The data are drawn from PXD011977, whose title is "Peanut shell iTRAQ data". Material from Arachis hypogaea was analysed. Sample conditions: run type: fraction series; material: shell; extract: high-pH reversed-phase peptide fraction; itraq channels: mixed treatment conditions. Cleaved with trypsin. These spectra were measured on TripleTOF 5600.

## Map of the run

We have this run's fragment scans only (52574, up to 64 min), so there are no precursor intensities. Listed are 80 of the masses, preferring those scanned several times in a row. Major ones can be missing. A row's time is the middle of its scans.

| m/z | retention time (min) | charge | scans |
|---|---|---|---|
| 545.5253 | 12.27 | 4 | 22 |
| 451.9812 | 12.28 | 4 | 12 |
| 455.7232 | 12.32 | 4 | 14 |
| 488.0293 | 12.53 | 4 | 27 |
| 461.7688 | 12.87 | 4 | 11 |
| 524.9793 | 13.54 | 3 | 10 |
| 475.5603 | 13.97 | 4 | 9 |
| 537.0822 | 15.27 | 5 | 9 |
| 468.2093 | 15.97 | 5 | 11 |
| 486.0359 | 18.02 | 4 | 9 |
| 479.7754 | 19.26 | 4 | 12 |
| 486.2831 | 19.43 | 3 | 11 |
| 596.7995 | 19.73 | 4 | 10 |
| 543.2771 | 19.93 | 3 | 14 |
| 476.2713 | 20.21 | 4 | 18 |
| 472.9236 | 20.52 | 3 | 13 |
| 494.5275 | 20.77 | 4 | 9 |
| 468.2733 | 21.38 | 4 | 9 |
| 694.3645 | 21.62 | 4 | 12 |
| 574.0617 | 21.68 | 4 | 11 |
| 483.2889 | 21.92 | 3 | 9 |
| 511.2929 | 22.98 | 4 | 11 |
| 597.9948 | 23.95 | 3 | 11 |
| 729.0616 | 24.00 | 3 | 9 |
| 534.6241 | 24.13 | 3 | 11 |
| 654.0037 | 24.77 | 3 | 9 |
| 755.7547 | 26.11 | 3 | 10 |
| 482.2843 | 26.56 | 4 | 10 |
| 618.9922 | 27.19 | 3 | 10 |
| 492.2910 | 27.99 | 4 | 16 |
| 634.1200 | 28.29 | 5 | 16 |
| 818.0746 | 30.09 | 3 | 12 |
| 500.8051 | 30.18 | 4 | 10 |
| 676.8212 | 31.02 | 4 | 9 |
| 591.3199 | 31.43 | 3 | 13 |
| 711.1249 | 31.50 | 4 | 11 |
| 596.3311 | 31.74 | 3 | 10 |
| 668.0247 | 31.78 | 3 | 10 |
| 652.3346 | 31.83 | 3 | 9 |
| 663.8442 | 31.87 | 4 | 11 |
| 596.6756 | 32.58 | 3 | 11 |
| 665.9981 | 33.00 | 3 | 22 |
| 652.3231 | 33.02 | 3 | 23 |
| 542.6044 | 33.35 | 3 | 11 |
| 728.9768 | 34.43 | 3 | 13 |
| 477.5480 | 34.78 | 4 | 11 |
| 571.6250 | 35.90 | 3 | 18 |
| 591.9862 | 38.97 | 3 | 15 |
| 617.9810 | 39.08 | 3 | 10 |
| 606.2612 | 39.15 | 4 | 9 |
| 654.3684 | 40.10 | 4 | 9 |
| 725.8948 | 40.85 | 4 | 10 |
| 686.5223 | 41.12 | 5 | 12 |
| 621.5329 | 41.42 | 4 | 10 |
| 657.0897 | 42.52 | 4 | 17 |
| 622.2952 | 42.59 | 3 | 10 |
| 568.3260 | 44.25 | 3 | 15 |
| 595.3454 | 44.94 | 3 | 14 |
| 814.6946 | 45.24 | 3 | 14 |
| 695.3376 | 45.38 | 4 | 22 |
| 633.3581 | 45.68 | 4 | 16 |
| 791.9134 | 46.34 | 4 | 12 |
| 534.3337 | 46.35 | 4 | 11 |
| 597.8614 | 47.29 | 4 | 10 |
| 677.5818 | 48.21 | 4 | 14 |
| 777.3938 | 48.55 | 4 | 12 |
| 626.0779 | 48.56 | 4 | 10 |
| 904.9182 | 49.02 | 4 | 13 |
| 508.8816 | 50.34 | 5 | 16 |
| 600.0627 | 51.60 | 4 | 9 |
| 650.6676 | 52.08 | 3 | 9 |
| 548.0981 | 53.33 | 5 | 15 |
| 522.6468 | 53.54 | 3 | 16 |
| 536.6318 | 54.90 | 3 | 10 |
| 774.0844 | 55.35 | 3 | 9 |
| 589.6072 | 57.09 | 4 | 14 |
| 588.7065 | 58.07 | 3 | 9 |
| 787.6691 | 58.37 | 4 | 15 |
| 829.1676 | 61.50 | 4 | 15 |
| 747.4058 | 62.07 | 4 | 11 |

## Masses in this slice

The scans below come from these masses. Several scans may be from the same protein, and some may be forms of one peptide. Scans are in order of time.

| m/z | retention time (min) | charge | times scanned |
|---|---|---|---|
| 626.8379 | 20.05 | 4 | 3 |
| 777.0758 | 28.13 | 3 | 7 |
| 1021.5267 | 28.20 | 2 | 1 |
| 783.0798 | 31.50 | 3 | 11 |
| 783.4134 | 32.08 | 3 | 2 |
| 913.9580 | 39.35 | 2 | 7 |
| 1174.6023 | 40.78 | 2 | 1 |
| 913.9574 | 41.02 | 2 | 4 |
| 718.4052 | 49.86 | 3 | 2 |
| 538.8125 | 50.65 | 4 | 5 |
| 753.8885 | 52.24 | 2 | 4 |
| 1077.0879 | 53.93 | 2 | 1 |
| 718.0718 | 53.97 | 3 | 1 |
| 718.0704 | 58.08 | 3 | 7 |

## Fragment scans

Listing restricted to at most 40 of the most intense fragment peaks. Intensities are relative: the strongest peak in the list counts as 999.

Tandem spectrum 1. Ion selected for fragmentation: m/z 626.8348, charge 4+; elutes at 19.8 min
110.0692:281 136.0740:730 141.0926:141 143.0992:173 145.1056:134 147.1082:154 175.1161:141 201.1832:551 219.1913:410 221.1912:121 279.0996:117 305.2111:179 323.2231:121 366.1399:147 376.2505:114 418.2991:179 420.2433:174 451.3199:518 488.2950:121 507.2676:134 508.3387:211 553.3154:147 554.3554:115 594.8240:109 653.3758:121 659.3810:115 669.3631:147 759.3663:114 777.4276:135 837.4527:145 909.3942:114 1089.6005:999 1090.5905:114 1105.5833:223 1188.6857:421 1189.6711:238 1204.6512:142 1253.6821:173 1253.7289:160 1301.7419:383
Peaks accounted for: no assignments
Ranking: none found

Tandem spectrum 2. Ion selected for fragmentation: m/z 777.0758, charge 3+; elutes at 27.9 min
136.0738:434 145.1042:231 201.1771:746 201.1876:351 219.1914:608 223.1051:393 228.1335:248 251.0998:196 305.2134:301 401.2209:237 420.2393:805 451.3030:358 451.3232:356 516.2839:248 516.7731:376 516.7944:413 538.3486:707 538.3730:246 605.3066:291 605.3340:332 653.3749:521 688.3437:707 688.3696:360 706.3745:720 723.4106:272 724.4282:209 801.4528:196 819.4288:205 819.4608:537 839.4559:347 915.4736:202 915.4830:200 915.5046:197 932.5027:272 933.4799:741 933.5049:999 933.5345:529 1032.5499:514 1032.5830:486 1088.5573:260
Peaks accounted for:
ion	m/z
whole tag	305.2134
b1	420.2393
y1	451.3232
b4-H2O	688.3696
b4	706.3745
b5-H2O	801.4528
b5	819.4608
b6	933.5049
b7	1032.5830
Ranking:
- (+304.21)-DGQTLNVLVTYDAN(-17.03)SK(+304.21): 35%
From: Legume lectin domain-containing protein (Ahy_A09g041438, A0A445BCR7), if the peptide is right

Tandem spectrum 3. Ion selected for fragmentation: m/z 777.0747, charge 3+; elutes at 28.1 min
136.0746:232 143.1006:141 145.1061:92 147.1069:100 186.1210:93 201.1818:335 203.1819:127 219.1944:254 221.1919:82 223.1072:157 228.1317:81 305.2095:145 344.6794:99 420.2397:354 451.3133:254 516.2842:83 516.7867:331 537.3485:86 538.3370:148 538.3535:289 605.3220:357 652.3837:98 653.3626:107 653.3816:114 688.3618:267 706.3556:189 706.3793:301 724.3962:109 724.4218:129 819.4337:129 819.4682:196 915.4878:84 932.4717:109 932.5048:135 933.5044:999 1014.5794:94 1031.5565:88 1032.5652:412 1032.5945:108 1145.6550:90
Peaks accounted for:
ion	m/z
imm Y	136.0746
b1	420.2397
y1	451.3133
y2	538.3535
b3	605.3220
b4-H2O	688.3618
b4	706.3556
b6-H2O	915.4878
b6	933.5044
b7	1032.5652
b8	1145.6550
Ranking:
- (+304.21)-DGQTLNVLVTYDAN(-17.03)SK(+304.21): 45%
From: Legume lectin domain-containing protein (Ahy_A09g041438, A0A445BCR7), if the peptide is right

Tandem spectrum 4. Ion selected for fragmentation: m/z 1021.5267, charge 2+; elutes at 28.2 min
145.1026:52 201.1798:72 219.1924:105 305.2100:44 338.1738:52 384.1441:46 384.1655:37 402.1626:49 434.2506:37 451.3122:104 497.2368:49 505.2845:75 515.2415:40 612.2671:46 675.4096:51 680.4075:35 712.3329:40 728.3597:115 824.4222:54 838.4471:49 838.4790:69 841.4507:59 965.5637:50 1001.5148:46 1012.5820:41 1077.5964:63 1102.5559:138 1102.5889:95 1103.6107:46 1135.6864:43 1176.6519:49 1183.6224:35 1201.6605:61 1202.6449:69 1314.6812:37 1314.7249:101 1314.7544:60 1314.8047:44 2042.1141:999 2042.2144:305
Peaks accounted for:
ion	m/z
whole tag	305.2100
b4-H2O	384.1441
b4	402.1626
y1	451.3122
b5-H2O	497.2368
b5	515.2415
b6-NH3	612.2671
b7	728.3597
b8-NH3	824.4222
y5	838.4471
b8	841.4507
y6	1001.5148
y7	1102.5559
y8-H2O	1183.6224
y8	1201.6605
y9	1314.7249
Ranking:
- DGQTLNVLVTYDANSK(+304.21): 99%
From: Legume lectin domain-containing protein (Ahy_A09g041438, A0A445BCR7)

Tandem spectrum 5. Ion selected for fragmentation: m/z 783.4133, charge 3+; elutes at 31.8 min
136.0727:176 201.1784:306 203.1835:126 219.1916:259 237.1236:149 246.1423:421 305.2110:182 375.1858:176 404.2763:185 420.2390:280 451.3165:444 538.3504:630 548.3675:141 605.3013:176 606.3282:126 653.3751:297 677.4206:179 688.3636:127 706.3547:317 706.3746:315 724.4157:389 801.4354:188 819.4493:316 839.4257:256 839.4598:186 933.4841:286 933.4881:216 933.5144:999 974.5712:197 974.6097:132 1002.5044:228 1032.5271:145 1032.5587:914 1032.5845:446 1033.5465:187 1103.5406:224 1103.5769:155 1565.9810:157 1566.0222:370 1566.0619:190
Peaks accounted for:
ion	m/z
whole tag	305.2110
b1	420.2390
y1	451.3165
y2	538.3504
y3	653.3751
b4-H2O	688.3636
b4	706.3746
y4	724.4157
b5-H2O	801.4354
b5	819.4493
y5	839.4257
b6	933.4881
y6	1002.5044
b7	1032.5587
y7	1103.5406
Ranking:
- (+304.21)-DGQTLNVLVTYDAN(+0.98)SK(+304.21) with an M+1 precursor: 85%
From: Legume lectin domain-containing protein (Ahy_A09g041438, A0A445BCR7)

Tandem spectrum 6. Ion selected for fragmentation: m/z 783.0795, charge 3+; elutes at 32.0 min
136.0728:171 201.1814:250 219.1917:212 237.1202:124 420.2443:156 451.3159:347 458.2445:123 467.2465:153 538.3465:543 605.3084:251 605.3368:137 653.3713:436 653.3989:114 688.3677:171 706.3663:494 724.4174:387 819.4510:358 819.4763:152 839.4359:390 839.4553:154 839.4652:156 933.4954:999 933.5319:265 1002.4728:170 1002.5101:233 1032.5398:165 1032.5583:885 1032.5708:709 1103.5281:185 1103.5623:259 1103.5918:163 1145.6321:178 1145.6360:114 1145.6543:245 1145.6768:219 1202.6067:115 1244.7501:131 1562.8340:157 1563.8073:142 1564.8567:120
Peaks accounted for:
ion	m/z
imm Y	136.0728
b1	420.2443
y1	451.3159
y2	538.3465
b3	605.3084
y3	653.3713
b4-H2O	688.3677
b4	706.3663
y4	724.4174
b5	819.4510
y5	839.4359
b6	933.4954
y6	1002.5101
b7	1032.5583
y7	1103.5623
b8	1145.6543
y8	1202.6067
Ranking:
- (+304.21)-DGQTLNVLVTYDAN(+0.98)SK(+304.21): 99%
From: Legume lectin domain-containing protein (Ahy_A09g041438, A0A445BCR7)

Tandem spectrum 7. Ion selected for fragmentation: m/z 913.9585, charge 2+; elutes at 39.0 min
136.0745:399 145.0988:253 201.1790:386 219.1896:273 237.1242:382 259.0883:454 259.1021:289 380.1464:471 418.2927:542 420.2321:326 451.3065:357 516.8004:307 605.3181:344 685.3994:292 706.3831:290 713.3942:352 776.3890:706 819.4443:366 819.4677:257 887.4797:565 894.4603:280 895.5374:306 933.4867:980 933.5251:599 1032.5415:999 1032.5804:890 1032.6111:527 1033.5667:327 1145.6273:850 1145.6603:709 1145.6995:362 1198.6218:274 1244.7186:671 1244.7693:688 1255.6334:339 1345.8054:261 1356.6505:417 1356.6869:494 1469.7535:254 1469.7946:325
Against scan 6, this peptide measures about 520.31 Da lighter. Recurring here: that scan's b3, b5, b6, b7 and b8.
Peaks accounted for:
ion	m/z
imm Y	136.0745
int. TYD	380.1464
b1	420.2321
b3	605.3181
b5	819.4443
y8	894.4603
b6	933.4867
b7	1032.5804
b8	1145.6603
b9	1244.7186
Ranking:
- (+304.21)-DGQTLNVLVTYDAN: 99%
From: Legume lectin domain-containing protein (Ahy_A09g041438, A0A445BCR7)

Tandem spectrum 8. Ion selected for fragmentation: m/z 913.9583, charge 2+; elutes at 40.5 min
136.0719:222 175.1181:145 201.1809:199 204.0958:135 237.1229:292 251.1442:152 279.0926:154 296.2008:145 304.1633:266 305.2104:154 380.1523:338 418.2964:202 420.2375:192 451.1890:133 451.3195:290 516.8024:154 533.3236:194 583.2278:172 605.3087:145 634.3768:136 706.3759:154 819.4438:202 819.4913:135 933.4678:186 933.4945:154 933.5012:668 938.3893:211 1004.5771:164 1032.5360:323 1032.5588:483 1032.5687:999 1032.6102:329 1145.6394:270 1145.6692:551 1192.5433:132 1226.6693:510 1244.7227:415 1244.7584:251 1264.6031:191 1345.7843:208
Same precursor as scan 7. Shared peaks include scan 7's b1, b3, b5, b6, b7, b8 and b9.
Peaks accounted for:
ion	m/z
y2	204.0958
whole tag	305.2104
b1	420.2375
y5	583.2278
b3	605.3087
b4	706.3759
b5	819.4438
b6	933.4945
b7	1032.5588
b8	1145.6394
b9	1244.7227
b10	1345.7843
Ranking:
- (+304.21)-DGQTLNVLVTYDAN: 99%
From: Legume lectin domain-containing protein (Ahy_A09g041438, A0A445BCR7)

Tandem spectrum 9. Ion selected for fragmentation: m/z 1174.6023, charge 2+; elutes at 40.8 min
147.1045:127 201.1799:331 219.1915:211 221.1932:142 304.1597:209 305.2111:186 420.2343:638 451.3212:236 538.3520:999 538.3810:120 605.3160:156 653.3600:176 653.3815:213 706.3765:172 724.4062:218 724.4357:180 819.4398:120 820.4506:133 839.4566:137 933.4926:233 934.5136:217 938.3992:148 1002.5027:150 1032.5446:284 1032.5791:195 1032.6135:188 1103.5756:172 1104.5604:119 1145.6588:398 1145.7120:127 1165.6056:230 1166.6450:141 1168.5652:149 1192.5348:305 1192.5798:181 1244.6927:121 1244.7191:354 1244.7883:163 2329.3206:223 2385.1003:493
Peaks accounted for:
ion	m/z
whole tag	305.2111
b1	420.2343
y1	451.3212
y2	538.3520
b3	605.3160
y3	653.3815
b4	706.3765
y4	724.4062
b5	819.4398
b5 isotope	820.4506
y5	839.4566
b6	933.4926
y6	1002.5027
b7	1032.5791
b8	1145.6588
precursor-NH3++	1165.6056
b9	1244.7191
Ranking:
- (+304.21)-DGQTLNVLVTYDAN(+0.98)SK(+304.21) with an M+1 precursor: 85%
From: Legume lectin domain-containing protein (Ahy_A09g041438, A0A445BCR7)

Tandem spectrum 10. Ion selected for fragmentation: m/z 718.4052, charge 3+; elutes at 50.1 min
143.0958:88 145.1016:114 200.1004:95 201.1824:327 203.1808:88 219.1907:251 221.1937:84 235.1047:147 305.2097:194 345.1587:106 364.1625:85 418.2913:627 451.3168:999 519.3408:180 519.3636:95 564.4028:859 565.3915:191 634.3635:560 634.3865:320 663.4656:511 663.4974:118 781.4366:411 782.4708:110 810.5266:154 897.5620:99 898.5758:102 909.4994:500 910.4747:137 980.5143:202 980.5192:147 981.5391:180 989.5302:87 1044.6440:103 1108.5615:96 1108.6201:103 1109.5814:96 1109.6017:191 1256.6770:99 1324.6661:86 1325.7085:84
Peaks accounted for:
ion	m/z
int. QA	200.1004
int. FS	235.1047
whole tag	305.2097
b1	418.2913
y1	451.3168
b2	519.3408
y2	564.4028
b3	634.3635
y3	663.4656
b4	781.4366
y4	810.5266
y5	897.5620
b5	909.4994
b6	980.5192
y6	1044.6440
b9-H2O	1324.6661
Ranking:
- (+304.21)-LTN(+0.98)FQAQFSFVIK(+304.21) with an M+1 precursor: 75%
- (+304.21)-LTN(+0.98)FQAQ(+0.98)FSFVIK(+304.21): 15%
From: Legume lectin domain-containing protein (Ahy_A09g041438, A0A445BCR7)

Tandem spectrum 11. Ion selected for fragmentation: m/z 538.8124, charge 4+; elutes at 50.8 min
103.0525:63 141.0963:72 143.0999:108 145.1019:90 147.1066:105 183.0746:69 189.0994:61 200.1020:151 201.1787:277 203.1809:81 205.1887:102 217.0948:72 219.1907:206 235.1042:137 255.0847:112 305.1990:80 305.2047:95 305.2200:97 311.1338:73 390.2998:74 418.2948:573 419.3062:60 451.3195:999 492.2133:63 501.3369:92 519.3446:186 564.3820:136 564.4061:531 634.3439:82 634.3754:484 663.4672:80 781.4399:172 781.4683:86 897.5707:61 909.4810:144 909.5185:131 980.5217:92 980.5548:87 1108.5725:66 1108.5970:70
Peaks accounted for:
ion	m/z
int. QA	200.1020
a1	390.2998
b1	418.2948
y1	451.3195
b2-H2O	501.3369
b2	519.3446
y2	564.4061
b3	634.3754
y3	663.4672
b4	781.4399
y5	897.5707
b5	909.4810
b6	980.5217
b7	1108.5970
Ranking:
- (+304.21)-LTN(+0.98)FQAQFSFVIK(+304.21): 99%
From: Legume lectin domain-containing protein (Ahy_A09g041438, A0A445BCR7)

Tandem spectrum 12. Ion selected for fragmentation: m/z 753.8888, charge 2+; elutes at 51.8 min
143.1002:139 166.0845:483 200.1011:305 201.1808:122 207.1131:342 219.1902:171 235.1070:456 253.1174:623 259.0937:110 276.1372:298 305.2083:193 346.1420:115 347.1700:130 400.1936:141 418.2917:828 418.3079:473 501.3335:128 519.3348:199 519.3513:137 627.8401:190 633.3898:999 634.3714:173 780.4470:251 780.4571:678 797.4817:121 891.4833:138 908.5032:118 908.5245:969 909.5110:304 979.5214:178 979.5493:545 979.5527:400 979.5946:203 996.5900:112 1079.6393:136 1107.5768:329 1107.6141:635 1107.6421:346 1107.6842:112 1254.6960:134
Peaks accounted for:
ion	m/z
y1	166.0845
y2-H2O	235.1070
y2	253.1174
int. FQ	276.1372
int. FQA	347.1700
y3	400.1936
b1	418.2917
b2-H2O	501.3335
b2	519.3513
b3	633.3898
b4	780.4571
b5-NH3	891.4833
b5	908.5245
b6	979.5527
b7	1107.6141
b8	1254.6960
Ranking:
- (+304.21)-LTNFQAQFSF: 99%
From: Legume lectin domain-containing protein (Ahy_A09g041438, A0A445BCR7)

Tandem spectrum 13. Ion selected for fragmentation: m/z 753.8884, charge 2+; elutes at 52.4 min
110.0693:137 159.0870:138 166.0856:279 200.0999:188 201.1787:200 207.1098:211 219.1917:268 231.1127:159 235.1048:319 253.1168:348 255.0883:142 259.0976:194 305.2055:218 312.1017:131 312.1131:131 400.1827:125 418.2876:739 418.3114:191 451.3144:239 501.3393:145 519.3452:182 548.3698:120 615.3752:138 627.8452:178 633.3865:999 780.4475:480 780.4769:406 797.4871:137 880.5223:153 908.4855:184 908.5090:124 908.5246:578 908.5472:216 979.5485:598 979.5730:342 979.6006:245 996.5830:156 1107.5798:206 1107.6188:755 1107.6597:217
The same precursor as scan 12. Shared peaks include that scan's b3, b4, b5, b6, b7, y1, y2 and y3.
Peaks accounted for:
ion	m/z
y1	166.0856
y2-H2O	235.1048
y2	253.1168
y3	400.1827
b2-H2O	501.3393
b2	519.3452
b3-H2O	615.3752
b3	633.3865
b4	780.4475
b5	908.5090
b6	979.5485
b7	1107.6188
Ranking:
- (+304.21)-LTNFQAQFSF: 99%
From: Legume lectin domain-containing protein (Ahy_A09g041438, A0A445BCR7)

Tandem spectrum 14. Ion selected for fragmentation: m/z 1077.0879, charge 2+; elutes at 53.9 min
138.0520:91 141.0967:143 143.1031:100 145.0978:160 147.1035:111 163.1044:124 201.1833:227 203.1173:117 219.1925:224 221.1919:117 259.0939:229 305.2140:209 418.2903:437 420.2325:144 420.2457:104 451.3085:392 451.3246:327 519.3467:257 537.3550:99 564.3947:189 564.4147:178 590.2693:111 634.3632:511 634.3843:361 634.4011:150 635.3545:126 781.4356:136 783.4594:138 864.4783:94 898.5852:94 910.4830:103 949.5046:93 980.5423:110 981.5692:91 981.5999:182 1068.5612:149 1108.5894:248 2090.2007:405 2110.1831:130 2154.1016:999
Peaks accounted for:
ion	m/z
whole tag	305.2140
b1	418.2903
y1	451.3246
b2	519.3467
y2	564.3947
b3	634.3632
b4	781.4356
b6	980.5423
b7	1108.5894
Ranking:
- (+304.21)-LTN(+0.98)FQAQFSFVIK(+304.21) with an M+1 precursor: 90%
From: Legume lectin domain-containing protein (Ahy_A09g041438, A0A445BCR7)

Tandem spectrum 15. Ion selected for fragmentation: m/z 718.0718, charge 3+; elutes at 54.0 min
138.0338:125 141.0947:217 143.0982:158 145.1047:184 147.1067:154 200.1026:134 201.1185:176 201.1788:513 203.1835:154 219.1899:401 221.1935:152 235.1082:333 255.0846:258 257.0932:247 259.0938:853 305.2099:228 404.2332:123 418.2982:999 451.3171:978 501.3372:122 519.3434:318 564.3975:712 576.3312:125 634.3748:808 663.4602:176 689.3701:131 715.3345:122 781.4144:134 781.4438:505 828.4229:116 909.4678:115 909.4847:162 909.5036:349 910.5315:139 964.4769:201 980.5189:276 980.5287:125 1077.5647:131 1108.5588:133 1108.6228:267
Same neutral mass as scan 11, in a different charge state, but 3 min later. The peaks in common include that scan's b1, b2, b3, b4, b6, y1, y2 and y3.
Peaks accounted for:
ion	m/z
int. QA	200.1026
int. FS	235.1082
whole tag	305.2099
b1	418.2982
y1	451.3171
b2-H2O	501.3372
b2	519.3434
y2	564.3975
b3	634.3748
y3	663.4602
b4	781.4438
b5	909.5036
b6	980.5287
Ranking:
- (+304.21)-LTN(+0.98)FQAQFSFVIK(+304.21): 99%
From: Legume lectin domain-containing protein (Ahy_A09g041438, A0A445BCR7)

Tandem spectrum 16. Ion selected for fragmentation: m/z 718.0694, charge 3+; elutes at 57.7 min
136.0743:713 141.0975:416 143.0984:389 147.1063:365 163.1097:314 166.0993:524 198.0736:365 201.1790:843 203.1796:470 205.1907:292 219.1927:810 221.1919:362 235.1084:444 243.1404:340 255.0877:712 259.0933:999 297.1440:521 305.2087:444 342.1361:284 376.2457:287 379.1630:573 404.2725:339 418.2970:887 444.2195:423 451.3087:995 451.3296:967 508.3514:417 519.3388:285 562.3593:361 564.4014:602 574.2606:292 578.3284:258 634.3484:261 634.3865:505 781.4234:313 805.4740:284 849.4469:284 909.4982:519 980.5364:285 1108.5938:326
The same precursor as scan 15, but 4 min later. The peaks in common include scan 15's b1, b2, b5, b6 and y2.
Peaks accounted for:
ion	m/z
b1	418.2970
b2	519.3388
y2	564.4014
b5	909.4982
b6	980.5364
b7	1108.5938
Ranking:
- (+304.21)-LTN(+0.98)FQAQFSFVIK(+304.21): 65%
- (+304.21)-LTNFQ(+0.98)AQFSFVIK(+304.21): 30%
From: Legume lectin domain-containing protein (Ahy_A09g041438, A0A445BCR7)

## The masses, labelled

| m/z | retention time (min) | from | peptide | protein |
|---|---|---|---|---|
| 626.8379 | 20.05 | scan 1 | no label | - |
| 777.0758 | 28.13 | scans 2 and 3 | (+304.21)-DGQTLNVLVTYDAN(-17.03)SK(+304.21) (only a guess) | Legume lectin domain-containing protein (A0A445BCR7), if the peptide is right |
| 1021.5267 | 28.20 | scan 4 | DGQTLNVLVTYDANSK(+304.21) | Legume lectin domain-containing protein (A0A445BCR7) |
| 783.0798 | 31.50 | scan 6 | (+304.21)-DGQTLNVLVTYDAN(+0.98)SK(+304.21) | Legume lectin domain-containing protein (A0A445BCR7) |
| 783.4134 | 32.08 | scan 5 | (+304.21)-DGQTLNVLVTYDAN(+0.98)SK(+304.21) with an M+1 precursor | Legume lectin domain-containing protein (A0A445BCR7) |
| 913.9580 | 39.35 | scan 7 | (+304.21)-DGQTLNVLVTYDAN | Legume lectin domain-containing protein (A0A445BCR7) |
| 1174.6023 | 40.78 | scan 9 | (+304.21)-DGQTLNVLVTYDAN(+0.98)SK(+304.21) with an M+1 precursor | Legume lectin domain-containing protein (A0A445BCR7) |
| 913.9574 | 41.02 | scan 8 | (+304.21)-DGQTLNVLVTYDAN | Legume lectin domain-containing protein (A0A445BCR7) |
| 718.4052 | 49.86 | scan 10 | (+304.21)-LTN(+0.98)FQAQFSFVIK(+304.21) with an M+1 precursor (uncertain) | Legume lectin domain-containing protein (A0A445BCR7) |
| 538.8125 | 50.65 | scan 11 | (+304.21)-LTN(+0.98)FQAQFSFVIK(+304.21) | Legume lectin domain-containing protein (A0A445BCR7) |
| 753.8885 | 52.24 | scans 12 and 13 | (+304.21)-LTNFQAQFSF | Legume lectin domain-containing protein (A0A445BCR7) |
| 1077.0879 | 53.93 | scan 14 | (+304.21)-LTN(+0.98)FQAQFSFVIK(+304.21) with an M+1 precursor | Legume lectin domain-containing protein (A0A445BCR7) |
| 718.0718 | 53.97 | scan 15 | (+304.21)-LTN(+0.98)FQAQFSFVIK(+304.21) | Legume lectin domain-containing protein (A0A445BCR7) |
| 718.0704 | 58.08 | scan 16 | (+304.21)-LTN(+0.98)FQAQFSFVIK(+304.21) (site uncertain) | Legume lectin domain-containing protein (A0A445BCR7) |

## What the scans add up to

- Scans 4, 5, 6, 7, 8, 9, 10, 11, 12, 13, 14, 15 and 16: 4 peptides of Legume lectin domain-containing protein (Ahy_A09g041438, A0A445BCR7). These scans cover residues 95-107 and 195-210 of its 281 residues. Scans 2 and 3 may belong here too.